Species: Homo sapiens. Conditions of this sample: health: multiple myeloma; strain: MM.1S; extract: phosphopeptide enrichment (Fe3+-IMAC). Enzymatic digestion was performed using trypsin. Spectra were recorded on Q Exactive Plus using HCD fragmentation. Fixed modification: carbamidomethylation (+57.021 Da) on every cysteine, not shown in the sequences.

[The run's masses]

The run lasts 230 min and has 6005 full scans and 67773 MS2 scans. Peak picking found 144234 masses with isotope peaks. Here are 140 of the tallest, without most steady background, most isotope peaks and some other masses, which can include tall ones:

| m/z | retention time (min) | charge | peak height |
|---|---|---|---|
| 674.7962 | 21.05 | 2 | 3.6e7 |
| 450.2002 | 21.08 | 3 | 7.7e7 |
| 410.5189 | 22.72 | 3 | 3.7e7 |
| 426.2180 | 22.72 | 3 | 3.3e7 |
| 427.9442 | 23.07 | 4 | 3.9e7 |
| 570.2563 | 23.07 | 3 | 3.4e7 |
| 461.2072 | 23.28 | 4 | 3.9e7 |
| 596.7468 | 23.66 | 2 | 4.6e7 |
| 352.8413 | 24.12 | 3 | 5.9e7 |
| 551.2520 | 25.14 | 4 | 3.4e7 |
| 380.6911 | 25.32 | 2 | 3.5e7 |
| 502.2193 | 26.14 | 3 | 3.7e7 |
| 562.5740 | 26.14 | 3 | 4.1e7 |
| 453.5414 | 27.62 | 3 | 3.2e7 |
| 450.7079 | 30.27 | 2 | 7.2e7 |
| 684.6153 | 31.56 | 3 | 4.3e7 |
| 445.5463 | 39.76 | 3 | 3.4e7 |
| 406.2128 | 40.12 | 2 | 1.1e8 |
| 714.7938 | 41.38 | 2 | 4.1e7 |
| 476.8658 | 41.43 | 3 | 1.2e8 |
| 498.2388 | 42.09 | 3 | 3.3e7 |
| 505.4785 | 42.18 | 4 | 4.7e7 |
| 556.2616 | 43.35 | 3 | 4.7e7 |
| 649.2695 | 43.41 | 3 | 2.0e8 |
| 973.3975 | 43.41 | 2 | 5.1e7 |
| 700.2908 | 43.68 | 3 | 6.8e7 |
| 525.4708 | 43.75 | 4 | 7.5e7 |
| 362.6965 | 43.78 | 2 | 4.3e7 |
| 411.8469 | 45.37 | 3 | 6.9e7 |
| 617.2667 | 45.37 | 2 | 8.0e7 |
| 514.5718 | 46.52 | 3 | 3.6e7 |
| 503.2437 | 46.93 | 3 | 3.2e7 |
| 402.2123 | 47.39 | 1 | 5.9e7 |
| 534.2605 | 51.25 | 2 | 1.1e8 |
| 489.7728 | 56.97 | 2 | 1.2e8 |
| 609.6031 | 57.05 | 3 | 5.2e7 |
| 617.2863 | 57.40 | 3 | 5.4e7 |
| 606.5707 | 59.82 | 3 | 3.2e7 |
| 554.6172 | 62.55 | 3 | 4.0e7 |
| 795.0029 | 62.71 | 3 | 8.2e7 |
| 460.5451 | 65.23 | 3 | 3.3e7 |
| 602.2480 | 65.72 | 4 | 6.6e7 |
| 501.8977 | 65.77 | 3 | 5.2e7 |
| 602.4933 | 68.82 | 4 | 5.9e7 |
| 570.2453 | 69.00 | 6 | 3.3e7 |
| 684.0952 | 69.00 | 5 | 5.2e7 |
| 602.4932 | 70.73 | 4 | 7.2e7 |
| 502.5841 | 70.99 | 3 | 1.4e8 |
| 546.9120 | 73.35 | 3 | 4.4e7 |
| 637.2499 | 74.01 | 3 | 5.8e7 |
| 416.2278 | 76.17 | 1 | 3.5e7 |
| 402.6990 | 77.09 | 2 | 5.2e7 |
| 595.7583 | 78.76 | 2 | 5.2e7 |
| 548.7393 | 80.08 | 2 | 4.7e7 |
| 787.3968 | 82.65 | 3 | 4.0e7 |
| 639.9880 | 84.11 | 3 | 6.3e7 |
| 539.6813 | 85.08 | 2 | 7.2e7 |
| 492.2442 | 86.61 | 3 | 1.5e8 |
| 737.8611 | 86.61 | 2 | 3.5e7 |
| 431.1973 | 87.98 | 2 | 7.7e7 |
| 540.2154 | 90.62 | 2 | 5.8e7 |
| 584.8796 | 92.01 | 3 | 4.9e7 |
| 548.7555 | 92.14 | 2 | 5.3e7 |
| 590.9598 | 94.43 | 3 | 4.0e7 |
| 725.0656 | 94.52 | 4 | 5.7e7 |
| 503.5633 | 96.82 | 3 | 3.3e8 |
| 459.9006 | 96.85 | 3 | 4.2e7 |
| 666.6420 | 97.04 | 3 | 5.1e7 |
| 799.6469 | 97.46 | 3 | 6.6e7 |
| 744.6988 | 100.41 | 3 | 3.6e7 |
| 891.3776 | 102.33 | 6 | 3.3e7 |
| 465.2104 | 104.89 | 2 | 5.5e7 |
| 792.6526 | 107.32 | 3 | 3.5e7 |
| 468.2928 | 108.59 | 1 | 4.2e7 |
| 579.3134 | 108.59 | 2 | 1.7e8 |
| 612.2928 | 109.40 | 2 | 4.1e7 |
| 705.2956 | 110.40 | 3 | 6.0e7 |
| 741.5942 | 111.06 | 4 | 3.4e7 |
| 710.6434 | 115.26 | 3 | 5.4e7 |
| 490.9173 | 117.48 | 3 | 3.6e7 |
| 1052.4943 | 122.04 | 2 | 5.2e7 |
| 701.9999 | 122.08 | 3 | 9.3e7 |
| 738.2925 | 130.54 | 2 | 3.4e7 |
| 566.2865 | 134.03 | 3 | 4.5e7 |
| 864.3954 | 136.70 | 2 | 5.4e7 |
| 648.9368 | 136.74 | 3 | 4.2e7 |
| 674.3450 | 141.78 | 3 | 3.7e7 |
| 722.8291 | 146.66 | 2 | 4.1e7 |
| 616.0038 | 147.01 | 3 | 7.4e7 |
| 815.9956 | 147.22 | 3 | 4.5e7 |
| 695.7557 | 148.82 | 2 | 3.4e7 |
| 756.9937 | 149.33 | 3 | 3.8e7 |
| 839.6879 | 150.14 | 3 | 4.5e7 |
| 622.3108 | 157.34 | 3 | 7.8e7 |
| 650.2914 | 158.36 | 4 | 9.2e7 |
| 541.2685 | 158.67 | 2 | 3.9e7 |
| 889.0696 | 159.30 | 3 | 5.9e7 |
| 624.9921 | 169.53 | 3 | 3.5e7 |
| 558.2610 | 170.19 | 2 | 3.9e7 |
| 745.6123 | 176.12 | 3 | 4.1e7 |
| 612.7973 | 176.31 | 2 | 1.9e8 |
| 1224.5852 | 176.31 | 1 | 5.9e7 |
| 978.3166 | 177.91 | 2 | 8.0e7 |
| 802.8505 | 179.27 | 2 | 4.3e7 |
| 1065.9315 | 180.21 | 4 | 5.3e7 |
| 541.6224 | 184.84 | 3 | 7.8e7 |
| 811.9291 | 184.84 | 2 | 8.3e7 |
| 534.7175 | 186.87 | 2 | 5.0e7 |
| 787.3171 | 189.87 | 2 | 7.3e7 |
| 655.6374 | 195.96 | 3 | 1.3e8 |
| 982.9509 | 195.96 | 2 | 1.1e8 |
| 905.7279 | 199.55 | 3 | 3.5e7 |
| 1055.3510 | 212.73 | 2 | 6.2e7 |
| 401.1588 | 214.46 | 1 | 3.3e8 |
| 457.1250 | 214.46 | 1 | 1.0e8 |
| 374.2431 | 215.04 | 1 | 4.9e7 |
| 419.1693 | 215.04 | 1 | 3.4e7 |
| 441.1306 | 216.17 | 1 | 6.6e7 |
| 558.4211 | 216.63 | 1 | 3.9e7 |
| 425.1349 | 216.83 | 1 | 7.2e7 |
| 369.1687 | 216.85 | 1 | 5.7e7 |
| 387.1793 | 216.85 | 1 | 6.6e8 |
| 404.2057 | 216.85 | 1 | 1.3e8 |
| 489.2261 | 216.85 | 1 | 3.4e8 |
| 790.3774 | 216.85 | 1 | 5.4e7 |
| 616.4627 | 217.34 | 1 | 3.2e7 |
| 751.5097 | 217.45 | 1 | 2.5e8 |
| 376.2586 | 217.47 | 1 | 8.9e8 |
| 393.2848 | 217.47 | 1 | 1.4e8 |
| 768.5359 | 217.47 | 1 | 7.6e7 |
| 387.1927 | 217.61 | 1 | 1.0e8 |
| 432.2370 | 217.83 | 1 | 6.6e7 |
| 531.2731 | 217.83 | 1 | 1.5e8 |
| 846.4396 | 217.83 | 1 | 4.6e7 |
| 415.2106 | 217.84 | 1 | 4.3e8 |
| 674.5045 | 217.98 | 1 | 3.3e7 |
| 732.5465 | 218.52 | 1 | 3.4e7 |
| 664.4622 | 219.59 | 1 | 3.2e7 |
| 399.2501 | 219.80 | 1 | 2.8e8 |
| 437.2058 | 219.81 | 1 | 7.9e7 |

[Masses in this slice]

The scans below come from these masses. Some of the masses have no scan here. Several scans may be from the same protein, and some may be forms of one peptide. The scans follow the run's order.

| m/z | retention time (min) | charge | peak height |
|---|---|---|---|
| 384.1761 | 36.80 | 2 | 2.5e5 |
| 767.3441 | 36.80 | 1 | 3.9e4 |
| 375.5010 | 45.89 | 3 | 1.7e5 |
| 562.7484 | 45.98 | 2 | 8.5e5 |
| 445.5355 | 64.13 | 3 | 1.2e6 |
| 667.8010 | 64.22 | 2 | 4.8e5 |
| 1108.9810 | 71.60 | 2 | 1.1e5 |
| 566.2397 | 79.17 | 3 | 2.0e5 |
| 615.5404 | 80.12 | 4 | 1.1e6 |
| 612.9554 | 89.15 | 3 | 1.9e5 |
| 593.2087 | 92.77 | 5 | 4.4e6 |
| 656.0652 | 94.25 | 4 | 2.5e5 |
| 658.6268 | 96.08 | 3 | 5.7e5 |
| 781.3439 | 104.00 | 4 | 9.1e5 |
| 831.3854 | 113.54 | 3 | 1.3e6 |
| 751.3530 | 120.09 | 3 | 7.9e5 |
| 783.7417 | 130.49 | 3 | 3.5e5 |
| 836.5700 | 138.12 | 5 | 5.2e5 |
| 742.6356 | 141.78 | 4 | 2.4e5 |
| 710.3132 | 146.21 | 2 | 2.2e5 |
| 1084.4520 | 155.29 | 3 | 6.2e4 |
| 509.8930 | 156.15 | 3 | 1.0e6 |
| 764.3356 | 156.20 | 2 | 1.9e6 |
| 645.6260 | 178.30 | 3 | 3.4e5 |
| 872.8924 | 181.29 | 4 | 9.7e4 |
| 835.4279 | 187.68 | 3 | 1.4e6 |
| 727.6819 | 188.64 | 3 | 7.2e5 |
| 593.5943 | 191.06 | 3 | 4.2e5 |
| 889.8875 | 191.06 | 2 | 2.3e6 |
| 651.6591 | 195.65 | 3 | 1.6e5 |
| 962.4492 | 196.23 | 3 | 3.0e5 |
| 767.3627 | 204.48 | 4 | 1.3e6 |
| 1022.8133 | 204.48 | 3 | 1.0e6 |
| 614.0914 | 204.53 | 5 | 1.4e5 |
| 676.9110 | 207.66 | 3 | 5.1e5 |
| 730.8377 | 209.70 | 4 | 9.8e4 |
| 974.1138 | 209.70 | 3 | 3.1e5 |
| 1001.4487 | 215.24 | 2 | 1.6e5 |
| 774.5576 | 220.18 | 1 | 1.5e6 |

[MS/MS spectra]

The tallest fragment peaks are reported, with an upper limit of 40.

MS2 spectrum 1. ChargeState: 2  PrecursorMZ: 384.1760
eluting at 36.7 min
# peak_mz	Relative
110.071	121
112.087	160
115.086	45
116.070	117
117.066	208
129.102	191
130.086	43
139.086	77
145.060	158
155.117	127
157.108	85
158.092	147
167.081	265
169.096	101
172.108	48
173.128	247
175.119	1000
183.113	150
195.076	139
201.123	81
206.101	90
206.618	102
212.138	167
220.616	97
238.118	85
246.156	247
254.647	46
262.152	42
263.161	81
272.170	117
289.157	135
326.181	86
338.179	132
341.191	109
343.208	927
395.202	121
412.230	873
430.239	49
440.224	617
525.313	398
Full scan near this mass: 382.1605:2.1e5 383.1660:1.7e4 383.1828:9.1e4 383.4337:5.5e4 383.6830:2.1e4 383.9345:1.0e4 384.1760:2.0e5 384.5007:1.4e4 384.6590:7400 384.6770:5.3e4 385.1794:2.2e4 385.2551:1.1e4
Peak labels: 112.087 immonium R-NH3 | 117.066 a2 | 145.060 b2 | 157.108 y1-H2O | 158.092 y1-NH3 | 169.096 internal-PA | 173.128 internal-SL-CO | 175.119 y1 | 183.113 internal-SL-H2O | 201.123 internal-SL | 206.618 y4-H3PO4^2+ | 246.156 y2 | 263.161 y5-H3PO4^2+ | 326.181 y3-NH3 | 343.208 y3 | 412.230 y4-H3PO4 | 525.313 y5-H3PO4
Proposed peptide: GSLS(+79.97)PAR
Chance of being right: 98%
From: Zinc finger protein 609 (ZNF609, O15014) (or a close relative)

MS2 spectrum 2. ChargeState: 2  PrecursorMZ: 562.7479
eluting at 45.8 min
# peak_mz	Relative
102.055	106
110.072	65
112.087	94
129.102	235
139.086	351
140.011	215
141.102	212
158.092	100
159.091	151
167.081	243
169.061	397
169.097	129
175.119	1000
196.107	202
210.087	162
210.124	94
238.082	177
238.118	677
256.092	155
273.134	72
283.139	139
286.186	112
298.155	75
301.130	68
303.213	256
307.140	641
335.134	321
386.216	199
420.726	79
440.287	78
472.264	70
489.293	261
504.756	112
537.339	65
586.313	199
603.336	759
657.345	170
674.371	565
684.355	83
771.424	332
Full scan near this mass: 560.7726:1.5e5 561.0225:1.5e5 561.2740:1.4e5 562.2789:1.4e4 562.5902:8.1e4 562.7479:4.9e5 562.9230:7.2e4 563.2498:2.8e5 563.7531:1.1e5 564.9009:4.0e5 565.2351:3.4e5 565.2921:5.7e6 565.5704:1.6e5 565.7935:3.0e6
Peak labels: 102.055 a1 | 112.087 immonium R-NH3 | 141.102 internal-PA-CO | 158.092 y1-NH3 | 159.091 immonium W | 169.061 b2-H2O | 169.097 internal-PA | 175.119 y1 | 256.092 b3-H3PO4 | 273.134 internal-NW-CO | 283.139 internal-PAN | 286.186 y2-NH3 | 301.130 internal-NW | 303.213 y2 | 386.216 y6^2+ | 420.726 y7-H3PO4^2+ | 472.264 y3-NH3 | 489.293 y3 | 586.313 y4-NH3 | 603.336 y4 | 657.345 y5-NH3 | 674.371 y5 | 771.424 y6
Proposed peptide: EGS(+79.97)PANWKR
Chance of being right: 99%
From: Actin-like protein 6A (ACTL6A, O96019)

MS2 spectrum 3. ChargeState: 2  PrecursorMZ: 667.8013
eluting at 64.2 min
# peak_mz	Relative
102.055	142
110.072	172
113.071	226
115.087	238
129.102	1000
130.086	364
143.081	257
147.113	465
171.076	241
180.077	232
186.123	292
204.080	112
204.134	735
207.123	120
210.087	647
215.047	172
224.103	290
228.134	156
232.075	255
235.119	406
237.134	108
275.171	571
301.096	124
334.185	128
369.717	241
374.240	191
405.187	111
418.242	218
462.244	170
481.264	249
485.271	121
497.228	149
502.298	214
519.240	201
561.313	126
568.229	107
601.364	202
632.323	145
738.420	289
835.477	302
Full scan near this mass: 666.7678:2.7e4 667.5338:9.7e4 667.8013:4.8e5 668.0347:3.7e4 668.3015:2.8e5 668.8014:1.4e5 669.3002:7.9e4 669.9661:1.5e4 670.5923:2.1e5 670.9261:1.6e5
Peak labels: 110.072 immonium H | 129.102 y1-H2O | 130.086 y1-NH3 | 147.113 y1 | 186.123 y2-H2O | 204.080 a2 | 204.134 y2 | 207.123 internal-PH-CO | 228.134 internal-VQ | 232.075 b2 | 235.119 internal-PH | 237.134 internal-HV | 275.171 y3 | 301.096 b3-H3PO4 | 334.185 internal-PHV | 369.717 y7^2+ | 374.240 y4 | 418.242 y8^2+ | 462.244 internal-PHVQ | 485.271 y5-NH3 | 502.298 y5 | 561.313 internal-PHVQV | 601.364 y6 | 738.420 y7 | 835.477 y8
Proposed peptide: ACS(+79.97)TPHVQVAGK
Chance of being right: 65%
Other possibilities: ACST(+79.97)PHVQVAGK 35%
The doubt is over which residue is modified.
From: Rho GTPase-activating protein 6 (ARHGAP6, O43182)

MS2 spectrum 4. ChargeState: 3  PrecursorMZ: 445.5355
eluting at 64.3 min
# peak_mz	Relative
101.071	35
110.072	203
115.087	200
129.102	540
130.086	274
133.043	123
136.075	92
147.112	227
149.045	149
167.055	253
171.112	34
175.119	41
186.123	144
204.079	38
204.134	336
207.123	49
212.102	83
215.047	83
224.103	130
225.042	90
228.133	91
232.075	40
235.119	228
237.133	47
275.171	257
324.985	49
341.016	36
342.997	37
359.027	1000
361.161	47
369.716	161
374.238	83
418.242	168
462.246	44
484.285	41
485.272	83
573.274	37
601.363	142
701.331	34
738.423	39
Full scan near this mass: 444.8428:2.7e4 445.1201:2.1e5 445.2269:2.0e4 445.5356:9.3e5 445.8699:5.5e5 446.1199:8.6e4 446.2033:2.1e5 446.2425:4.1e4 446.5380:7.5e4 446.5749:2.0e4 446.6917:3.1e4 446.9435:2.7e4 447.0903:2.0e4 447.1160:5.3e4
Peak labels: 101.071 immonium Q | 110.072 immonium H | 129.102 y1-H2O | 130.086 y1-NH3 | 133.043 immonium C(cam) | 147.112 y1 | 186.123 y2-H2O | 204.079 a2 | 204.134 y2 | 228.133 internal-VAG | 232.075 b2 | 275.171 y3 | 369.716 y7^2+ | 374.238 y4 | 418.242 y8^2+ | 462.246 internal-PHVQ | 485.272 y5-NH3 | 601.363 y6 | 738.423 y7
Proposed peptide: ACS(+79.97)TPHVQVAGK
Chance of being right: 50%
Other possibilities: ACST(+79.97)PHVQVAGK 45%
The doubt is over which residue is modified.
From: Rho GTPase-activating protein 6 (ARHGAP6, O43182)

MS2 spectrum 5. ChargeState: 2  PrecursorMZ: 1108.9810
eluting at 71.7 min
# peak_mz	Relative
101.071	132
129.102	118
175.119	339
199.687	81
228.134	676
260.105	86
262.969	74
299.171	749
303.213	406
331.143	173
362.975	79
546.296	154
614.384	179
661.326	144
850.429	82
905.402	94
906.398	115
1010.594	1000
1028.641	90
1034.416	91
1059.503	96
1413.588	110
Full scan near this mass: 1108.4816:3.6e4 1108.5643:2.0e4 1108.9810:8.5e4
Peak labels: 101.071 immonium Q | 175.119 y1 | 228.134 b2 | 260.105 internal-MQ | 299.171 b3 | 303.213 y2 | 331.143 internal-QAM | 546.296 y4 | 661.326 y5 | 905.402 y7 | 906.398 y7 iso1
Proposed peptide: VQAMQISS(+79.97)EKEEDDNEKR as its M+1 isotope
Chance of being right: 45%
Other possibilities: VQAMQIS(+79.97)SEKEEDDNEKR as its M+1 isotope 40%
The doubt is over which residue is modified.
From: Protein CDV3 homolog (CDV3, Q9UKY7)

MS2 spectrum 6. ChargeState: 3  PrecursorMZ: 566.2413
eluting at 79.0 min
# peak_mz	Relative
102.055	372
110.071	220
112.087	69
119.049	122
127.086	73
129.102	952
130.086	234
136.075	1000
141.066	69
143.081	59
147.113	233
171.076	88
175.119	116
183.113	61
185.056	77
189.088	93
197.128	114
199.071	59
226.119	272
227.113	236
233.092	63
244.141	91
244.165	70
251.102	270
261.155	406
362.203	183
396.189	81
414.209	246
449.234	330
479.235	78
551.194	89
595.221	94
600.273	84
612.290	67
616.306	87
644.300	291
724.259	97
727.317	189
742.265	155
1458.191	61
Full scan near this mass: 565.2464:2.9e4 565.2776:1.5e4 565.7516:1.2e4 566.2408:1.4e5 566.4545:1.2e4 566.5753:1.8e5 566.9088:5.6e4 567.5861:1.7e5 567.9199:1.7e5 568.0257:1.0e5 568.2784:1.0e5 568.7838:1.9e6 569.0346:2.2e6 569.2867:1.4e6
Peak labels: 102.055 immonium E | 112.087 immonium R-NH3 | 129.102 y1-H2O | 130.086 y1-NH3 | 136.075 immonium Y | 147.113 y1 | 171.076 internal-ST-H2O | 189.088 internal-ST | 227.113 b2-NH3 | 233.092 internal-YS-H2O | 244.141 b2 | 251.102 internal-YS | 261.155 y2 | 362.203 y3 | 414.209 b4-H3PO4 | 449.234 y4 | 595.221 b5-H2O | 612.290 y5 | 644.300 b6-H3PO4 | 724.259 b6-H2O | 727.317 y6 | 742.265 b6
Proposed peptide: SRS(+79.97)TTELDDYSTNK
Chance of being right: 80%
Other possibilities: SRST(+79.97)TELDDYSTNK 20%
The doubt is over which residue is modified.
From: LIM domain only protein 7 (LMO7, Q8WWI1)

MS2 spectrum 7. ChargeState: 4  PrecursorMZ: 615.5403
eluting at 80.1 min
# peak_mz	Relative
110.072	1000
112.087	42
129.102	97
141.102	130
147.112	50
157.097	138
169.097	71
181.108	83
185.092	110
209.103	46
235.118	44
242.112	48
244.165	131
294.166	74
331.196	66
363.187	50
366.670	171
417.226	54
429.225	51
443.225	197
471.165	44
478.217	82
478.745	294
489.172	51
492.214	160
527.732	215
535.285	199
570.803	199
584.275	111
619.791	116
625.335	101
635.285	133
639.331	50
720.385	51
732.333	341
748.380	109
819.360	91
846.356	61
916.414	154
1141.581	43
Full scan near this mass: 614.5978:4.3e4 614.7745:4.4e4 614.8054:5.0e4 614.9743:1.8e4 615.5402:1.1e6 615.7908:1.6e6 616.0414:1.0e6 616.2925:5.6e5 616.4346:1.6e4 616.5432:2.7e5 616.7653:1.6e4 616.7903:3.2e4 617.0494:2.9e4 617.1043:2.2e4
Peak labels: 110.072 immonium H | 112.087 immonium R-NH3 | 129.102 y1-H2O | 141.102 internal-PA-CO | 147.112 y1 | 157.097 y3-H2O^2+ | 169.097 internal-PA | 181.108 internal-HA-CO | 185.092 internal-PS | 209.103 internal-HA | 235.118 internal-HP | 242.112 internal-SPG | 244.165 y2 | 294.166 b2 | 331.196 y3 | 363.187 b3-H3PO4 | 366.670 y7^2+ | 443.225 b8-H3PO4^2+ | 478.745 b9-H3PO4^2+ | 489.172 internal-PGSCS | 492.214 b8^2+ | 527.732 b9^2+ | 535.285 b10-H3PO4^2+ | 570.803 b11-H3PO4^2+ | 584.275 b10^2+ | 619.791 b11^2+ | 635.285 y6 | 639.331 b12-H3PO4^2+ | 732.333 y7 | 748.380 b7-H3PO4 | 819.360 y8 | 846.356 b7 | 916.414 y9
Proposed peptide: RHS(+79.97)ASNLHALAHPAPSPGSCSPK
Chance of being right: 70%
Other possibilities: RHSAS(+79.97)NLHALAHPAPSPGSCSPK 30%
The doubt is over which residue is modified.
From: mRNA decay activator protein ZFP36L2 (ZFP36L2, P47974)

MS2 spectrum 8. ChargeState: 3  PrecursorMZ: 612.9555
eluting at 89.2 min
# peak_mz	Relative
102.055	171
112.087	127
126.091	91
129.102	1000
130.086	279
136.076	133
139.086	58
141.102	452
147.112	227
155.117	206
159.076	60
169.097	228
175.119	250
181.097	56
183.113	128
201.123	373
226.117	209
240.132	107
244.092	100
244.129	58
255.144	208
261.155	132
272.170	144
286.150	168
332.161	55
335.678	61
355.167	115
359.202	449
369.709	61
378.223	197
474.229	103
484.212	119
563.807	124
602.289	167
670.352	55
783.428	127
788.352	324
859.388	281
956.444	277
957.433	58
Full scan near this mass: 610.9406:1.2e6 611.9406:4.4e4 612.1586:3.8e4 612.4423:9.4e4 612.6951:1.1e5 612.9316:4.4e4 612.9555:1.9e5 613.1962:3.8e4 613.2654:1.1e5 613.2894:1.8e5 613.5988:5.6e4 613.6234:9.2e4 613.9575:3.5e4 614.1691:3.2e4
Peak labels: 102.055 immonium E | 112.087 immonium R-NH3 | 175.119 y1 | 226.117 internal-PAG | 255.144 y2-NH3 | 272.170 y2 | 335.678 b7-H3PO4^2+ | 359.202 y3 | 474.229 y4 | 602.289 y5 | 670.352 b7-H3PO4 | 783.428 b8-H3PO4 | 788.352 y7 | 859.388 y8 | 956.444 y9
Proposed peptide: KLSSANS(+79.97)LPAGEQDSPR
Chance of being right: 60%
Other possibilities: KLSS(+79.97)ANSLPAGEQDSPR 20%; KLS(+79.97)SANSLPAGEQDSPR 20%
The doubt is over which residue is modified.
From: Rho GTPase-activating protein 6 (ARHGAP6, O43182)

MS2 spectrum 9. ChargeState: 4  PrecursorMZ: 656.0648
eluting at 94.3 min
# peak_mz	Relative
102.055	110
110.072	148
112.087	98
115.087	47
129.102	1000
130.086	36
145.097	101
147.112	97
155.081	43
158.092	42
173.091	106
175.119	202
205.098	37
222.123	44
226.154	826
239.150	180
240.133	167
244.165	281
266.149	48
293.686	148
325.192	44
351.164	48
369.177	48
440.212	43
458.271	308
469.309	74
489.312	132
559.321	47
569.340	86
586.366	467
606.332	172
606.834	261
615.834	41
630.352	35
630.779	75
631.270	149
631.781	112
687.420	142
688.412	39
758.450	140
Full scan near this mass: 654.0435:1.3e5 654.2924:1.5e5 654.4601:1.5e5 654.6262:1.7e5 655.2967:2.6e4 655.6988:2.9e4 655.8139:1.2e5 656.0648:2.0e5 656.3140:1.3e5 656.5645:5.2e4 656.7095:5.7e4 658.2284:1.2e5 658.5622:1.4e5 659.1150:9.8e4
Peak labels: 102.055 immonium E | 110.072 immonium H | 112.087 immonium R-NH3 | 129.102 y1-H2O | 130.086 y1-NH3 | 147.112 y1 | 239.150 b2-H2O | 240.133 b2-NH3 | 293.686 y5^2+ | 369.177 b3-NH3 | 440.212 b4-NH3 | 489.312 y4 | 569.340 y5-NH3 | 586.366 y5 | 631.270 b11^2+ | 687.420 y6 | 758.450 y7
Proposed peptide: QKEAGLS(+79.97)QSHDDLSNATATPSVRK as its M+1 isotope
Chance of being right: 30%
Other possibilities: QKEAGLSQS(+79.97)HDDLSNATATPSVRK as its M+1 isotope 25%; QKEAGLSQSHDDLS(+79.97)NATATPSVRK as its M+1 isotope 20%; QKEAGLSQSHDDLSNAT(+79.97)ATPSVRK as its M+1 isotope 15%
The doubt is over which residue is modified.
From: Phospholipid transfer protein C2CD2L (C2CD2L, O14523)

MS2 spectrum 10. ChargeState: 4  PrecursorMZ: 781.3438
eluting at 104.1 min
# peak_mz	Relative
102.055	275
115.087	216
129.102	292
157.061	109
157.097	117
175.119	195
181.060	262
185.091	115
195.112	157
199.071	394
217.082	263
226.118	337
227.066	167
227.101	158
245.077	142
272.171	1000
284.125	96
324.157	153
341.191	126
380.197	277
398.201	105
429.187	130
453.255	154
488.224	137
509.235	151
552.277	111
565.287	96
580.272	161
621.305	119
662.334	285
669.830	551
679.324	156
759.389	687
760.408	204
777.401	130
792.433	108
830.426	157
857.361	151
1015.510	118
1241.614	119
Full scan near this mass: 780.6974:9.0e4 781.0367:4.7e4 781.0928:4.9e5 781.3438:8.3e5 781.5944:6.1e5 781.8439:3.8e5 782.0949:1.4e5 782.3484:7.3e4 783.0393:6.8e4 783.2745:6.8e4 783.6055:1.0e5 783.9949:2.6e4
Peak labels: none made
Proposed peptide: none found

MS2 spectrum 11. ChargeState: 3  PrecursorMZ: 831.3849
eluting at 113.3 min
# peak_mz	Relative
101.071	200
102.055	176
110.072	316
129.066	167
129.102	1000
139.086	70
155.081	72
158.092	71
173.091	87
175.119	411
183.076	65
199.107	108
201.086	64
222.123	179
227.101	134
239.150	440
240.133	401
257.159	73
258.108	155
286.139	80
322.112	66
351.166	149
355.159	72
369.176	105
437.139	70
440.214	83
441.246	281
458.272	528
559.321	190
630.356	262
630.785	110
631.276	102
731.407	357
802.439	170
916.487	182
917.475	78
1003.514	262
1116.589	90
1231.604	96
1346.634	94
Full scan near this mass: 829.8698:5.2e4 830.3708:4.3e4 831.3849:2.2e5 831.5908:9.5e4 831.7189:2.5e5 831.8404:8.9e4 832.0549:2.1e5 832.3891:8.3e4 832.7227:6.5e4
Peak labels: 101.071 a1 | 102.055 immonium E | 110.072 immonium H | 129.066 internal-AG | 155.081 internal-AT-H2O | 158.092 y1-NH3 | 173.091 internal-AT | 175.119 y1 | 183.076 internal-EA-H2O | 199.107 internal-TP | 201.086 internal-EA | 239.150 b2-H2O | 240.133 b2-NH3 | 257.159 b2 | 258.108 internal-EAG | 286.139 internal-TPS | 369.176 b3-NH3 | 440.214 b4-NH3 | 441.246 y4-NH3 | 458.272 y4 | 559.321 y5 | 630.356 y6 | 631.276 b11^2+ | 731.407 y7 | 802.439 y8 | 916.487 y9 | 1003.514 y10 | 1116.589 y11 | 1231.604 y12 | 1346.634 y13
Proposed peptide: QKEAGLSQS(+79.97)HDDLSNATATPSVR
Chance of being right: 55%
Other possibilities: QKEAGLS(+79.97)QSHDDLSNATATPSVR 45%
The doubt is over which residue is modified.
From: Phospholipid transfer protein C2CD2L (C2CD2L, O14523)

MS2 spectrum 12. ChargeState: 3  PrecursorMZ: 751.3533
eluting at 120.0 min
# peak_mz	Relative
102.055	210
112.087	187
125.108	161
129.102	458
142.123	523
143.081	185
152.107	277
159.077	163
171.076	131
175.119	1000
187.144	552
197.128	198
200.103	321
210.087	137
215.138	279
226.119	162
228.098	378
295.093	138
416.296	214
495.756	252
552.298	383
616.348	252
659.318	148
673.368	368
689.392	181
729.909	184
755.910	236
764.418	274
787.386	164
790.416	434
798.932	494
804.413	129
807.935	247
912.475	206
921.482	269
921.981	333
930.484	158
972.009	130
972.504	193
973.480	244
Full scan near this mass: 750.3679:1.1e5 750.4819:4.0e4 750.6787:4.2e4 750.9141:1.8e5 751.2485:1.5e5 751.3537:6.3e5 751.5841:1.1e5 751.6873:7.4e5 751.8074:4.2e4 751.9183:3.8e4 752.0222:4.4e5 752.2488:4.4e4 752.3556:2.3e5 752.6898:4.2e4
Peak labels: 112.087 immonium R-NH3 | 175.119 y1 | 197.128 b2-H3PO4 | 495.756 y9^2+ | 552.298 y10^2+ | 616.348 y11^2+ | 659.318 y6-NH3 | 673.368 y12^2+ | 729.909 y13^2+ | 764.418 y14-H3PO4^2+ | 787.386 y7-NH3 | 804.413 y7 | 807.935 y15-H3PO4^2+ | 930.484 y18-H3PO4^2+ | 972.504 y9-H2O | 973.480 y9-NH3
Proposed peptide: LT(+79.97)GSTSS(+79.97)LNKLSVQSSGNRR
Chance of being right: 40%
Other possibilities: LTGS(+79.97)TSS(+79.97)LNKLSVQSSGNRR 30%; LTGST(+79.97)SS(+79.97)LNKLSVQSSGNRR 20%
The doubt is over which residue is modified.
From: Exocyst complex component 1 (EXOC1, Q9NV70)

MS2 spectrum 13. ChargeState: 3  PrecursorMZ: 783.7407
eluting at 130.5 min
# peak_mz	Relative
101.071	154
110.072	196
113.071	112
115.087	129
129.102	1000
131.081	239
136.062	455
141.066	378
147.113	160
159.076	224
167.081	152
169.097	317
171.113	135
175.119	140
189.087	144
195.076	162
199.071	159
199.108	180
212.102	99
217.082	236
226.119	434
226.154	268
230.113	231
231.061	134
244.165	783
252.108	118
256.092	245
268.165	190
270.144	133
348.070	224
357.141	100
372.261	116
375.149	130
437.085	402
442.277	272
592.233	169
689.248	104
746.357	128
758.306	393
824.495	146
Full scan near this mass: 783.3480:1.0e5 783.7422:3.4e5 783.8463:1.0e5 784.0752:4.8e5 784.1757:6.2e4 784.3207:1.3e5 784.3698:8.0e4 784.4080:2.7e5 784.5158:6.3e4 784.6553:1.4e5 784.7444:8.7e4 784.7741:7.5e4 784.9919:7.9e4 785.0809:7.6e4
Peak labels: 101.071 immonium Q | 129.102 y1-H2O | 131.081 a2 | 141.066 b2-H2O | 147.113 y1 | 159.076 b2 | 226.154 y2-H2O | 244.165 y2 | 256.092 b3-H2O | 268.165 internal-PAV | 270.144 internal-TPA | 357.141 b4-H2O | 372.261 y3 | 375.149 b4 | 824.495 y16-H3PO4^2+
Proposed peptide: GTDTQTPAVLS(+79.97)PSKTQATLKPK
Chance of being right: 25%
Other possibilities: GTDTQTPAVLSPS(+79.97)KTQATLKPK 20%; GTDTQTPAVLSPSKTQAT(+79.97)LKPK 20%; GTDTQTPAVLSPSKT(+79.97)QATLKPK 20%
The doubt is over which residue is modified.
From: 28S rRNA (cytosine(4447)-C(5))-methyltransferase (NOP2, P46087)

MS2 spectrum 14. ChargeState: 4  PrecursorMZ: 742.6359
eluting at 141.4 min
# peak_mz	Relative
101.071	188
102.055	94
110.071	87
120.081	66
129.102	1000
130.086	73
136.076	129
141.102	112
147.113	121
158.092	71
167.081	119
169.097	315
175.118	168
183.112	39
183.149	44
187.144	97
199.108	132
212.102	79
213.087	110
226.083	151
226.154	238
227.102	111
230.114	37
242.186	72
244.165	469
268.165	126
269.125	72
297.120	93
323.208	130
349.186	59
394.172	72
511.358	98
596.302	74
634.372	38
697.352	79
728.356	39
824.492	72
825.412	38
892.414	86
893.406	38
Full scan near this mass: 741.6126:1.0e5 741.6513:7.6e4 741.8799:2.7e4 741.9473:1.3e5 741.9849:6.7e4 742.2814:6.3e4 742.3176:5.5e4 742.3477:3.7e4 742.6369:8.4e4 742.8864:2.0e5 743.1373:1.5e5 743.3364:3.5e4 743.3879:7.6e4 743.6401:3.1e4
Peak labels: 101.071 immonium Q | 129.102 y1-H2O | 130.086 y1-NH3 | 147.113 y1 | 226.083 b2 | 226.154 y2-H2O | 244.165 y2 | 268.165 internal-PAV | 269.125 a3 | 297.120 b3 | 323.208 internal-PPK | 394.172 b4 | 596.302 internal-PPKGTD | 634.372 y12-H3PO4^2+ | 728.356 b21^3+ | 824.492 y16-H3PO4^2+ | 892.414 b9
Proposed peptide: (-17.03)-QNAPPKGTDTQTPAVLS(+79.97)PSKTQATLKPK
Chance of being right: 60%
Other possibilities: (-17.03)-QNAPPKGTDTQTPAVLSPS(+79.97)KTQATLKPK 10%; (-17.03)-QNAPPKGTDTQTPAVLSPSKTQAT(+79.97)LKPK 10%; (-17.03)-QNAPPKGTDTQTPAVLSPSKT(+79.97)QATLKPK 5%
The doubt is over which residue is modified.
From: 28S rRNA (cytosine(4447)-C(5))-methyltransferase (NOP2, P46087)

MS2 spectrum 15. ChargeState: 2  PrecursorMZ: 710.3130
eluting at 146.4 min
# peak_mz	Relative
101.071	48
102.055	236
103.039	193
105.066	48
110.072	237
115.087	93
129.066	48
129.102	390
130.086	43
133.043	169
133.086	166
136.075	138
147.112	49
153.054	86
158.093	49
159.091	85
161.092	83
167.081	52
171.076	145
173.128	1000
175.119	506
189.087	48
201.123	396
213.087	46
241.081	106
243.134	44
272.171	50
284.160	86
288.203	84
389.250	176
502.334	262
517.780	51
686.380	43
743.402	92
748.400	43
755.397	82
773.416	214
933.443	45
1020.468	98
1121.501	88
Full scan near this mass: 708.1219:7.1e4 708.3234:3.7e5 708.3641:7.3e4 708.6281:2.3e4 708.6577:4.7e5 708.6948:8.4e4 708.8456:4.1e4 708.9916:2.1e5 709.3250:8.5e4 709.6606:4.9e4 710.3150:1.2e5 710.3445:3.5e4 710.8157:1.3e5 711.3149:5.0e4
Peak labels: 133.043 immonium C(cam) | 158.093 y1-NH3 | 161.092 internal-TS-CO | 171.076 internal-TS-H2O | 173.128 a2 | 175.119 y1 | 189.087 internal-TS | 201.123 b2 | 284.160 b3-H2O | 288.203 y2 | 389.250 y3 | 502.334 y4 | 686.380 y6-H3PO4 | 773.416 y7-H3PO4 | 933.443 y8-H3PO4 | 1020.468 y9-H3PO4
Proposed peptide: SLTSCSS(+79.97)DITLR
Chance of being right: 80%
Other possibilities: SLTSCS(+79.97)SDITLR 20%
The doubt is over which residue is modified.
From: LIM domain only protein 7 (LMO7, Q8WWI1)

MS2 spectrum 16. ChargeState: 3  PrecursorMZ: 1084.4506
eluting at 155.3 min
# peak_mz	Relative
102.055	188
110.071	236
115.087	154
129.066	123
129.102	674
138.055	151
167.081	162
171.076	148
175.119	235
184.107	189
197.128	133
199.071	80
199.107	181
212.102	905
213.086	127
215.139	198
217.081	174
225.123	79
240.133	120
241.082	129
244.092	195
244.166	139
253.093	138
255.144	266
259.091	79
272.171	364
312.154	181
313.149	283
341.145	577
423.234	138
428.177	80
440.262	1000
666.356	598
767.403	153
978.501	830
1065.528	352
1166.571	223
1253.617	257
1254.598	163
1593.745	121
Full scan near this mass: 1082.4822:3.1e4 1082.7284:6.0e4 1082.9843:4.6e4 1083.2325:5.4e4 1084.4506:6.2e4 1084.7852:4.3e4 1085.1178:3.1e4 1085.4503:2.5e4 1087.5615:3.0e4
Peak labels: none made
Proposed peptide: unidentified

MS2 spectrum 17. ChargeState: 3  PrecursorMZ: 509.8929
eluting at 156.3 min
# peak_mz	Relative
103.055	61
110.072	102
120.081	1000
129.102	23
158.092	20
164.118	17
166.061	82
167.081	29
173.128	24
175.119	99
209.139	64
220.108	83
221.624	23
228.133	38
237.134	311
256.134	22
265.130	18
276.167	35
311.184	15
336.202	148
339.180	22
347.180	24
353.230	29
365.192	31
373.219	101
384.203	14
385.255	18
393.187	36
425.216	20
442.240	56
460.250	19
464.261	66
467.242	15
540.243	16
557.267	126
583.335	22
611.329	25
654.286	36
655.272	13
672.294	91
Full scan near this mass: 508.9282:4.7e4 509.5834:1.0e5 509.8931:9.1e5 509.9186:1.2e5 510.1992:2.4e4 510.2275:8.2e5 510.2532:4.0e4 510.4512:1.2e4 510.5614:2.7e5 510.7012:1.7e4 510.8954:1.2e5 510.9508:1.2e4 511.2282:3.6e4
Peak labels: 110.072 immonium H | 120.081 immonium F | 158.092 y1-NH3 | 175.119 y1 | 209.139 a2 | 221.624 y4-H3PO4^2+ | 228.133 internal-VQ | 237.134 b2 | 276.167 y2 | 336.202 b3 | 365.192 internal-HVQ | 373.219 y3 | 442.240 y4-H3PO4 | 464.261 b4 | 557.267 y5-H3PO4 | 583.335 a5 | 611.329 b5 | 672.294 y6-H3PO4
Proposed peptide: VHVQFFDDS(+79.97)PTR
Chance of being right: 99%
From: DNA mismatch repair protein Msh6 (MSH6, P52701)

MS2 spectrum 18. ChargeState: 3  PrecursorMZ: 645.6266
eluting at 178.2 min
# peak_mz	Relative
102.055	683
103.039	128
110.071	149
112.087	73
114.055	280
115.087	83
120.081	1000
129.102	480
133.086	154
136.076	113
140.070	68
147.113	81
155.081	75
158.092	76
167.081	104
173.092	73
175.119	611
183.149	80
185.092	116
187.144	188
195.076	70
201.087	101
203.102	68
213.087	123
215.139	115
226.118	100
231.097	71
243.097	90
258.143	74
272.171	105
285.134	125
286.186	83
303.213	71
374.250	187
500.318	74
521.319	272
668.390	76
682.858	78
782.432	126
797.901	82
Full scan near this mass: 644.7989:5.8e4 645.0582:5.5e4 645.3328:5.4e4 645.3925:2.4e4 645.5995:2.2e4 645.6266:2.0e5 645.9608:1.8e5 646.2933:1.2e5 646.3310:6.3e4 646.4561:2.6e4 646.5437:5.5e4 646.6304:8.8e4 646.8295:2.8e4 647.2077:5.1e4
Peak labels: 102.055 immonium E | 112.087 immonium R-NH3 | 114.055 b1 | 120.081 immonium F | 158.092 y1-NH3 | 175.119 y1 | 203.102 internal-ET-CO | 213.087 internal-ET-H2O | 231.097 internal-ET | 243.097 b2 | 286.186 y2-NH3 | 303.213 y2 | 374.250 y3 | 521.319 y4 | 668.390 y5 | 682.858 y11-H3PO4^2+ | 782.432 y6 | 797.901 y13-H3PO4^2+
Proposed peptide: (+42.01)-AETEERS(+79.97)LDNFFAKR
Chance of being right: 90%
Other possibilities: (+42.01)-AET(+79.97)EERSLDNFFAKR 5%
The doubt is over which residue is modified.
From: Protein CDV3 homolog (CDV3, Q9UKY7)

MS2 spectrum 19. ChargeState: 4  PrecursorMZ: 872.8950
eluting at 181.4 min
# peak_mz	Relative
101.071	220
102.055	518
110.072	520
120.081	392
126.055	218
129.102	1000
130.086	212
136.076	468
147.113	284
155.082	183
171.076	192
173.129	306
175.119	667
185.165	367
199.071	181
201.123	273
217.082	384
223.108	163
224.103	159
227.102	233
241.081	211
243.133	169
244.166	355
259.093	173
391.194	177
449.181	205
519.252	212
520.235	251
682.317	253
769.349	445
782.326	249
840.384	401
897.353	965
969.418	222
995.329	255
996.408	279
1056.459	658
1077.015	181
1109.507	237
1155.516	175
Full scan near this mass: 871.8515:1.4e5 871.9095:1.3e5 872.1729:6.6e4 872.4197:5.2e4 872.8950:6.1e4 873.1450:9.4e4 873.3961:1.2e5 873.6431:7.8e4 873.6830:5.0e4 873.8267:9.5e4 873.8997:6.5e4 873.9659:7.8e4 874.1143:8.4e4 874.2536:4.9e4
Peak labels: 101.071 immonium Q | 102.055 immonium E | 120.081 immonium F | 136.076 immonium Y | 173.129 internal-TV-CO | 175.119 y1 | 199.071 internal-SE-H2O | 201.123 internal-TV | 217.082 internal-SE | 241.081 internal-EE-H2O | 243.133 internal-LE | 259.093 internal-EE | 391.194 y3 | 449.181 b7-H3PO4^2+ | 519.252 y4 | 520.235 b4-H3PO4 | 682.317 y5 | 769.349 y6 | 782.326 b6-H3PO4 | 840.384 y7 | 897.353 b7-H3PO4 | 969.418 y8 | 995.329 b7 | 1056.459 y9 | 1077.015 y19^2+ | 1109.507 b9-H3PO4 | 1155.516 y10
Proposed peptide: RMYS(+79.97)FDDVLEEGKRPPTMTVSEASYQSER
Chance of being right: 99%
From: LIM domain only protein 7 (LMO7, Q8WWI1)

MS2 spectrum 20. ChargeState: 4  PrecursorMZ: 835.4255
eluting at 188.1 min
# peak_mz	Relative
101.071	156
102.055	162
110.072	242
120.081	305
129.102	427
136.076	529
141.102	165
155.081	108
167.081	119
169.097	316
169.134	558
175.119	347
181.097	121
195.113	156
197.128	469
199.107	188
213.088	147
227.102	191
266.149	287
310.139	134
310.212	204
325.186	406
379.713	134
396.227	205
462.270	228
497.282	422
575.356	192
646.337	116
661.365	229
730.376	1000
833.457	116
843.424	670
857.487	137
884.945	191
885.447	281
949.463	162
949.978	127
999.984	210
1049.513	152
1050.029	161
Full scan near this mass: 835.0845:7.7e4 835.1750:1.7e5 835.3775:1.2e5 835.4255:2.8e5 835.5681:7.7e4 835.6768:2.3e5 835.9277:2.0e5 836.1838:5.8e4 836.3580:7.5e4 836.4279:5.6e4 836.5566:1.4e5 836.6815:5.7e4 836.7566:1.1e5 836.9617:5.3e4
Peak labels: 101.071 immonium Q | 102.055 immonium E | 136.076 immonium Y | 155.081 b2-H2O | 175.119 y1 | 266.149 internal-APP | 310.212 internal-PVI | 325.186 internal-PVQ | 396.227 internal-APVQ | 462.270 internal-PPAPV | 497.282 y5 | 575.356 internal-PPAPVI | 646.337 y12^2+ | 730.376 y14^2+ | 833.457 b9 | 843.424 y16^2+ | 884.945 y17-H3PO4^2+ | 885.447 y17-H3PO4^2+ iso1 | 949.463 y18-H3PO4^2+ | 999.984 y19-H3PO4^2+ | 1049.513 y20-H3PO4^2+
Proposed peptide: TAPVQAPPAPVIVTET(+79.97)PEPAMTSGVYRPPGAR as its M+1 isotope
Chance of being right: 90%
From: Protein CDV3 homolog (CDV3, Q9UKY7)

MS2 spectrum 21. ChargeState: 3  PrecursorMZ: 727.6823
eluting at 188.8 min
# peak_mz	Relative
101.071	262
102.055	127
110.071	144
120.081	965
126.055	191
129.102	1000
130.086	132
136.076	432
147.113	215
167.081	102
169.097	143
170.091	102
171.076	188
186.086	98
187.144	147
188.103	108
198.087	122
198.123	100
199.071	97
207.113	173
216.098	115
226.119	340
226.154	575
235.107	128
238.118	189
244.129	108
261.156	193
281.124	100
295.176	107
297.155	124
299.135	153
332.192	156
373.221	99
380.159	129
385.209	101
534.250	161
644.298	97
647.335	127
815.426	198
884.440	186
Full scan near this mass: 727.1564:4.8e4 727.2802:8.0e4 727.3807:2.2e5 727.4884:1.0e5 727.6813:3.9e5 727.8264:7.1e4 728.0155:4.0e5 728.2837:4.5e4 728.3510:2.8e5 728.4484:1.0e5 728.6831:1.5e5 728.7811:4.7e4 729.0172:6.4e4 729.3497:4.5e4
Peak labels: 101.071 a1 | 120.081 immonium F | 129.102 y1-H2O | 130.086 y1-NH3 | 136.076 immonium Y | 147.113 y1 | 169.097 internal-PA | 186.086 internal-AN | 188.103 a2 | 198.087 b2-H2O | 199.071 b2-NH3 | 207.113 internal-SF-CO | 216.098 b2 | 226.154 internal-PK | 235.107 internal-SF | 244.129 y2-NH3 | 261.156 y2 | 299.135 b3-H2O | 332.192 y3 | 373.221 internal-FPK | 534.250 y5 | 647.335 y6 | 815.426 y8 | 884.440 y9-H3PO4
Proposed peptide: QSTLYSFFPKS(+79.97)PALSDANK
Chance of being right: 80%
From: DNA mismatch repair protein Msh6 (MSH6, P52701), if the peptide is right

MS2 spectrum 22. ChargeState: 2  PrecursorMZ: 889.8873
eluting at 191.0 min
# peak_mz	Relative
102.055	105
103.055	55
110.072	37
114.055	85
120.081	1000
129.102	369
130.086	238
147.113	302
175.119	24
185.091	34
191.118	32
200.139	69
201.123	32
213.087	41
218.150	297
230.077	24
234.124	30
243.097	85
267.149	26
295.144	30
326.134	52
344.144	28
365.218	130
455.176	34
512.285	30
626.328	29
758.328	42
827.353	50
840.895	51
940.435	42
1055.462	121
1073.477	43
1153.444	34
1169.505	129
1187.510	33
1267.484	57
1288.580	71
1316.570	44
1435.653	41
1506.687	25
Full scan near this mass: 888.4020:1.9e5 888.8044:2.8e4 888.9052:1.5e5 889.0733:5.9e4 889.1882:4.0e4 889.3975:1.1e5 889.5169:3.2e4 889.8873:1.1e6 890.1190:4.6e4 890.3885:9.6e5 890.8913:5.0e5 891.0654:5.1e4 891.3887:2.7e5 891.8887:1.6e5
Relative to scan 18, this peptide measures about 156.10 Da lighter. Recurring here: scan 18's b1 and b2. Shifted by that mass: scan 18's y2 to 147.113 (y1 here), y3 to 218.150 (y2 here), y4 to 365.218 (y3 here), y5 to 512.285 (y4 here), y6 to 626.328 (y5 here).
Peak labels: 102.055 immonium E | 114.055 b1 | 120.081 immonium F | 129.102 y1-H2O | 130.086 y1-NH3 | 147.113 y1 | 200.139 y2-H2O | 201.123 y2-NH3 | 218.150 y2 | 230.077 internal-DN | 243.097 b2 | 267.149 internal-FF-CO | 295.144 internal-FF | 326.134 b3-H2O | 344.144 b3 | 365.218 y3 | 455.176 b4-H2O | 512.285 y4 | 626.328 y5 | 758.328 b6 | 827.353 b7-H3PO4 | 840.895 precursor-H3PO4^2+ | 940.435 b8-H3PO4 | 1055.462 b9-H3PO4 | 1153.444 b9 | 1169.505 b10-H3PO4 | 1267.484 b10 | 1288.580 y10-H2O | 1316.570 b11-H3PO4
Proposed peptide: (+42.01)-AETEERS(+79.97)LDNFFAK
Chance of being right: 98%
From: Protein CDV3 homolog (CDV3, Q9UKY7)

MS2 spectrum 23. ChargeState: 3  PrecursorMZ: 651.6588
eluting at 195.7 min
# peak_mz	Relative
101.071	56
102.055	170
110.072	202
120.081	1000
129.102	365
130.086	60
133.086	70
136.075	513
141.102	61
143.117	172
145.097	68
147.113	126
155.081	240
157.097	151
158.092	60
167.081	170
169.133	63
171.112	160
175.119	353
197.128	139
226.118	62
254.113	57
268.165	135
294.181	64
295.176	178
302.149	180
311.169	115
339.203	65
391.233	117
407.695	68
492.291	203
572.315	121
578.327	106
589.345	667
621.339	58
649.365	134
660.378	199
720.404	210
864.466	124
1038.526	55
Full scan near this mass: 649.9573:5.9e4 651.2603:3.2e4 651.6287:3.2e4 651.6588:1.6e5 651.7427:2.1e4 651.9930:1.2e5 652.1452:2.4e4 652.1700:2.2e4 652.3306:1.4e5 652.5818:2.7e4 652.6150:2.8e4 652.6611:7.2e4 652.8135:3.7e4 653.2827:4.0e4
Peak labels: 120.081 immonium F | 129.102 internal-VG-CO | 143.117 a2 | 155.081 internal-PG | 157.097 internal-VG | 158.092 y1-NH3 | 169.133 internal-PV-CO | 171.112 b2 | 175.119 y1 | 197.128 internal-PV | 226.118 internal-APG | 268.165 internal-PVA | 295.176 y5^2+ | 302.149 internal-PGF | 311.169 b4-H3PO4 | 339.203 internal-PVAA | 492.291 y4 | 572.315 y5-NH3 | 578.327 b7-H3PO4 | 589.345 y5 | 649.365 b8-H3PO4 | 660.378 y6 | 720.404 b9-H3PO4 | 864.466 y8 | 1038.526 y10
Proposed peptide: AVGT(+79.97)PVAAAPSSGFAPGFLR
Chance of being right: 98%
From: mRNA decay activator protein ZFP36L2 (ZFP36L2, P47974)

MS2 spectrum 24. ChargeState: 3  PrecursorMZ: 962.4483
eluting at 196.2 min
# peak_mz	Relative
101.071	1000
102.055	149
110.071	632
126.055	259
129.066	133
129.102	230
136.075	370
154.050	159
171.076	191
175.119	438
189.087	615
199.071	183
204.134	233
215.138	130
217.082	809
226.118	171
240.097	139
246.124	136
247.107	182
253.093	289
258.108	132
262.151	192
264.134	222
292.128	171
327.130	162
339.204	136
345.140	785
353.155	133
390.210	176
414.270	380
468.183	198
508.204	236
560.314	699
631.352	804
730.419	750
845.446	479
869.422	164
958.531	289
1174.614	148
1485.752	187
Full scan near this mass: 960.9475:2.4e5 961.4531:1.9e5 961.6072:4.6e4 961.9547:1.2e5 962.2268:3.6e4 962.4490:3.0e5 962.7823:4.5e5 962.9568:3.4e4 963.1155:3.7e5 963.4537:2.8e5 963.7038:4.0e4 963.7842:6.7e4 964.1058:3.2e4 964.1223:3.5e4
Peak labels: 101.071 immonium Q | 102.055 immonium E | 110.071 immonium H | 129.066 internal-GA | 136.075 immonium Y | 175.119 y1 | 189.087 a2 | 199.071 b2-H2O | 215.138 internal-LT | 217.082 b2 | 240.097 internal-EQ-H2O | 253.093 internal-HD | 258.108 internal-EQ | 262.151 y2 | 264.134 internal-QY-CO | 292.128 internal-QY | 327.130 b3-H2O | 345.140 b3 | 353.155 internal-SGAH | 390.210 y3 | 508.204 b4 | 560.314 y5 | 631.352 y6 | 730.419 y7 | 845.446 y8 | 869.422 y16-H3PO4^2+ | 958.531 y9 | 1174.614 y11 | 1485.752 y14-H3PO4
Proposed peptide: SEQYLTLSGAHDLS(+79.97)ESELDVAGLQSR
Chance of being right: 85%
Other possibilities: SEQYLTLSGAHDLSES(+79.97)ELDVAGLQSR 10%
The doubt is over which residue is modified.
From: Rho GTPase-activating protein 6 (ARHGAP6, O43182)

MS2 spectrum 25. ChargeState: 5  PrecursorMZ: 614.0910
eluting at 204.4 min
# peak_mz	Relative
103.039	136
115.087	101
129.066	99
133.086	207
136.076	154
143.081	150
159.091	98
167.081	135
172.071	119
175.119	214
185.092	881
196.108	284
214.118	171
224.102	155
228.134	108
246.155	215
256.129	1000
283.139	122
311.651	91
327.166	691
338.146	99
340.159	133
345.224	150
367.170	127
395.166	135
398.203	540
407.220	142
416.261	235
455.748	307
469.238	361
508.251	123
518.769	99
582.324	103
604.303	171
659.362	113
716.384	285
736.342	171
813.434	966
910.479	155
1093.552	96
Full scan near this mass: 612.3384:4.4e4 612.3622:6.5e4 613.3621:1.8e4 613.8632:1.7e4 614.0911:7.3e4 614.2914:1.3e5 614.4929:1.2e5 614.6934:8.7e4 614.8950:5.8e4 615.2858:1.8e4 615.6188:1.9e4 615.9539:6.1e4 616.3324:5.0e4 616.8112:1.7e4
Peak labels: 115.087 internal-AA-CO | 129.066 internal-GA | 143.081 internal-AA | 159.091 immonium W | 167.081 b2-H2O | 172.071 internal-GGG | 175.119 y1 | 185.092 b2 | 214.118 internal-AAA | 228.134 a3 | 246.155 y2 | 256.129 b3 | 283.139 internal-PAGG | 327.166 b4 | 340.159 internal-PAGGG | 345.224 y3 | 398.203 b5 | 407.220 y8^2+ | 416.261 y4 | 455.748 y9^2+ | 469.238 b6 | 518.769 y11-H3PO4^2+ | 582.324 b7 | 604.303 y14-H3PO4^2+ | 659.362 y6 | 716.384 y7 | 813.434 y8 | 1093.552 y12-H3PO4
Proposed peptide: (+42.01)-AAAAAALSGAGTPPAGGGAGGGGAGGGGS(+79.97)PPGGWAVAR
Chance of being right: 90%
From: Forkhead box protein K2 (FOXK2, Q01167)

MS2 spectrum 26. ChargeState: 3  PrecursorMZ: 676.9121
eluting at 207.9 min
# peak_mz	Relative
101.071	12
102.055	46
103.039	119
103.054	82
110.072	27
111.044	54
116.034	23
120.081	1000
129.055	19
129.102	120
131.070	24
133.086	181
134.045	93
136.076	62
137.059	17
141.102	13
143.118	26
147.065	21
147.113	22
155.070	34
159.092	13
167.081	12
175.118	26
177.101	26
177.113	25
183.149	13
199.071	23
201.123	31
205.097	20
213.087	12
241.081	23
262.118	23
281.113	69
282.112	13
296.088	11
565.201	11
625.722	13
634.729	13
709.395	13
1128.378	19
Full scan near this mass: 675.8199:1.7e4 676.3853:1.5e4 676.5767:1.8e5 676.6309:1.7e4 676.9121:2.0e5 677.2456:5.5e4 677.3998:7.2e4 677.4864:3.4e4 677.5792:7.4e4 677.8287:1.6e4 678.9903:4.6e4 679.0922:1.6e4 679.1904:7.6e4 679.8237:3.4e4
Peak labels: none made
Proposed peptide: none found

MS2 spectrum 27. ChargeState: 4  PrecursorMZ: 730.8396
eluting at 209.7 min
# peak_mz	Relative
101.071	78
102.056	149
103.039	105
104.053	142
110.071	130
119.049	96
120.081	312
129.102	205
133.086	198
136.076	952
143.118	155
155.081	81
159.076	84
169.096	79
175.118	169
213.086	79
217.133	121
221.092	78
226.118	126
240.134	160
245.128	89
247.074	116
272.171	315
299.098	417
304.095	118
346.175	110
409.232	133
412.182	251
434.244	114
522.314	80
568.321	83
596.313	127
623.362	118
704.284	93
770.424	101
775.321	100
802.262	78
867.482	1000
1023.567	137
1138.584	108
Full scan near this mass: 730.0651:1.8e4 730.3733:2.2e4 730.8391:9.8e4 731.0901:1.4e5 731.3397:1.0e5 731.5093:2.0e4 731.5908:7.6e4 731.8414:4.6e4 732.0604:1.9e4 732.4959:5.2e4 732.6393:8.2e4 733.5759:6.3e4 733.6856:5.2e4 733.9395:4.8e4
Peak labels: 102.056 immonium E | 104.053 immonium M | 110.071 immonium H | 120.081 immonium F | 136.076 immonium Y | 159.076 internal-AS | 175.118 y1 | 217.133 internal-PF-CO | 221.092 internal-YG | 245.128 internal-PF | 247.074 internal-MD | 272.171 y2 | 299.098 b3-H3PO4 | 304.095 internal-MDG | 346.175 internal-PFT | 409.232 y3 | 412.182 b4-H3PO4 | 434.244 y7^2+ | 522.314 y4 | 623.362 y5 | 704.284 b6-H3PO4 | 770.424 y6 | 775.321 b7-H3PO4 | 802.262 b6 | 867.482 y7 | 1023.567 y9 | 1138.584 y10
Proposed peptide: NDS(+79.97)IYEASSLYGISAMDGVPFTLHPR
Chance of being right: 95%
From: Multivesicular body subunit 12A (MVB12A, Q96EY5)

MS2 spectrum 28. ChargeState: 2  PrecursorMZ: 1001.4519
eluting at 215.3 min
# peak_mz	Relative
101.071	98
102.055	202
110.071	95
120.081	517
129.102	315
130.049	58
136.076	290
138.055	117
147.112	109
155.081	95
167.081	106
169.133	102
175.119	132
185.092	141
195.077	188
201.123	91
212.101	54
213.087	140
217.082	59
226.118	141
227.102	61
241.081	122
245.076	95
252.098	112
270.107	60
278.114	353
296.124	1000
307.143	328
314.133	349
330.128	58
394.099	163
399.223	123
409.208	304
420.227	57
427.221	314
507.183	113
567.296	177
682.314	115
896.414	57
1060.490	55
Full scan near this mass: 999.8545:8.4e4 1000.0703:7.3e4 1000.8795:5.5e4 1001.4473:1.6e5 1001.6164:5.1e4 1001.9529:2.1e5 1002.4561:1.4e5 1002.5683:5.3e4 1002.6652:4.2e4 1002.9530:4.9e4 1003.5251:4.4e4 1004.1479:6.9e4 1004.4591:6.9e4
Peak labels: 120.081 immonium F | 129.102 y1-H2O | 136.076 immonium Y | 147.112 y1 | 213.087 b2-H3PO4 | 307.143 y2 | 314.133 b3-H3PO4 | 330.128 internal-DVD | 394.099 b3-H2O | 420.227 y3 | 427.221 b4-H3PO4 | 507.183 b4-H2O | 567.296 y4 | 682.314 y5 | 896.414 y7
Proposed peptide: (+42.01)-S(+79.97)TTLLSAFYDVDFLCK
Chance of being right: 75%
Other possibilities: (+42.01)-ST(+79.97)TLLSAFYDVDFLCK 20%
The doubt is over which residue is modified.
From: mRNA decay activator protein ZFP36L2 (ZFP36L2, P47974)

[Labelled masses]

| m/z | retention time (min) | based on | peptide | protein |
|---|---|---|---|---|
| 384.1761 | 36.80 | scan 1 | GSLS(+79.97)PAR | ZNF609 (or a close relative) |
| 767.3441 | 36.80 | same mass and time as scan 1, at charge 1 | GSLS(+79.97)PAR | ZNF609 (or a close relative) |
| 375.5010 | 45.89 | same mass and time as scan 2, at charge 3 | EGS(+79.97)PANWKR | ACTL6A |
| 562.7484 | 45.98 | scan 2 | EGS(+79.97)PANWKR | ACTL6A |
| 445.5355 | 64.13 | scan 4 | ACS(+79.97)TPHVQVAGK (site uncertain) | ARHGAP6 |
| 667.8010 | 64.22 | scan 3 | ACS(+79.97)TPHVQVAGK (site uncertain) | ARHGAP6 |
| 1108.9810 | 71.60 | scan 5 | VQAMQISS(+79.97)EKEEDDNEKR as its M+1 isotope (site uncertain) | CDV3 |
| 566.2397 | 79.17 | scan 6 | SRS(+79.97)TTELDDYSTNK (site uncertain) | LMO7 |
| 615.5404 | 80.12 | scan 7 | RHS(+79.97)ASNLHALAHPAPSPGSCSPK (site uncertain) | ZFP36L2 |
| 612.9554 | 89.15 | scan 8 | KLSSANS(+79.97)LPAGEQDSPR (site uncertain) | ARHGAP6 |
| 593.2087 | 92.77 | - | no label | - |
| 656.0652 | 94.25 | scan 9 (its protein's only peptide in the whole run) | QKEAGLS(+79.97)QSHDDLSNATATPSVRK as its M+1 isotope (site uncertain) | C2CD2L (rests on one peptide) |
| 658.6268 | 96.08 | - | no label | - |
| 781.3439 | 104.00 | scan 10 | no label | - |
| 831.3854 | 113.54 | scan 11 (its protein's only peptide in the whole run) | QKEAGLSQS(+79.97)HDDLSNATATPSVR (site uncertain) | C2CD2L (rests on one peptide) |
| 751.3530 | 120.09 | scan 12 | LT(+79.97)GSTSS(+79.97)LNKLSVQSSGNRR (site uncertain) | EXOC1 |
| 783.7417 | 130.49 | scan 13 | GTDTQTPAVLS(+79.97)PSKTQATLKPK (site uncertain) | NOP2 |
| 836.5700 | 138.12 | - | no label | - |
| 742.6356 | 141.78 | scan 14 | (-17.03)-QNAPPKGTDTQTPAVLS(+79.97)PSKTQATLKPK (site uncertain) | NOP2 |
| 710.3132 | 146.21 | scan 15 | SLTSCSS(+79.97)DITLR (site uncertain) | LMO7 |
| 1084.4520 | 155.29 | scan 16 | no label | - |
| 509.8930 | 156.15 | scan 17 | VHVQFFDDS(+79.97)PTR | MSH6 |
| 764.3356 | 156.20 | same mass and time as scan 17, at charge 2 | VHVQFFDDS(+79.97)PTR | MSH6 |
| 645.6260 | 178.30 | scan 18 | (+42.01)-AETEERS(+79.97)LDNFFAKR (site uncertain) | CDV3 |
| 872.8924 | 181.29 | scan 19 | RMYS(+79.97)FDDVLEEGKRPPTMTVSEASYQSER | LMO7 |
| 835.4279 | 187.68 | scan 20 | TAPVQAPPAPVIVTET(+79.97)PEPAMTSGVYRPPGAR as its M+1 isotope | CDV3 |
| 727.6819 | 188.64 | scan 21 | QSTLYSFFPKS(+79.97)PALSDANK (uncertain) | MSH6, if the peptide is right |
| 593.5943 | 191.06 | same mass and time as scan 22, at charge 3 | (+42.01)-AETEERS(+79.97)LDNFFAK | CDV3 |
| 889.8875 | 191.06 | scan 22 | (+42.01)-AETEERS(+79.97)LDNFFAK | CDV3 |
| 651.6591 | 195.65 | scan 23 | AVGT(+79.97)PVAAAPSSGFAPGFLR | ZFP36L2 |
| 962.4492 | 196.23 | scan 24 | SEQYLTLSGAHDLS(+79.97)ESELDVAGLQSR (site uncertain) | ARHGAP6 |
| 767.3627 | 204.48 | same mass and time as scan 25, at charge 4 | (+42.01)-AAAAAALSGAGTPPAGGGAGGGGAGGGGS(+79.97)PPGGWAVAR | FOXK2 |
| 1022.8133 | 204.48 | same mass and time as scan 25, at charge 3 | (+42.01)-AAAAAALSGAGTPPAGGGAGGGGAGGGGS(+79.97)PPGGWAVAR | FOXK2 |
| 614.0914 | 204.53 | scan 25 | (+42.01)-AAAAAALSGAGTPPAGGGAGGGGAGGGGS(+79.97)PPGGWAVAR | FOXK2 |
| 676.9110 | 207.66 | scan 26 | no label | - |
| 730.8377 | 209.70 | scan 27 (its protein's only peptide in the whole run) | NDS(+79.97)IYEASSLYGISAMDGVPFTLHPR | MVB12A (rests on one peptide) |
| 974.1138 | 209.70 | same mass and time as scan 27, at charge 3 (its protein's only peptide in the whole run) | NDS(+79.97)IYEASSLYGISAMDGVPFTLHPR | MVB12A (rests on one peptide) |
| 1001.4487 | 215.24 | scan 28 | (+42.01)-S(+79.97)TTLLSAFYDVDFLCK (site uncertain) | ZFP36L2 |
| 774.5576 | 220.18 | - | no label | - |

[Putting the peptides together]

- Scans 3, 4, 8 and 24: 3 peptides of Rho GTPase-activating protein 6 (ARHGAP6, O43182). These scans cover residues 818-829, 837-862 and 925-941 of its 974 residues.
- Scans 5, 18, 20 and 22: 4 peptides of Protein CDV3 homolog (CDV3, Q9UKY7). These scans cover residues 2-16, 100-117 and 144-175 of its 258 residues.
- Scans 6, 15 and 19: 3 peptides of LIM domain only protein 7 (LMO7, Q8WWI1). These scans cover residues 257-268, 802-830 and 1421-1434 of its 1683 residues.
- Scans 7, 23 and 28: 3 peptides of mRNA decay activator protein ZFP36L2 (ZFP36L2, P47974). These scans cover residues 2-17 and 35-77 of its 494 residues.
- Scans 9 and 11: 2 peptides of Phospholipid transfer protein C2CD2L (C2CD2L, O14523). These scans cover residues 654-677 of its 706 residues.
- Scans 13 and 14: 2 peptides of 28S rRNA (cytosine(4447)-C(5))-methyltransferase (NOP2, P46087). These scans cover residues 716-743 of its 812 residues.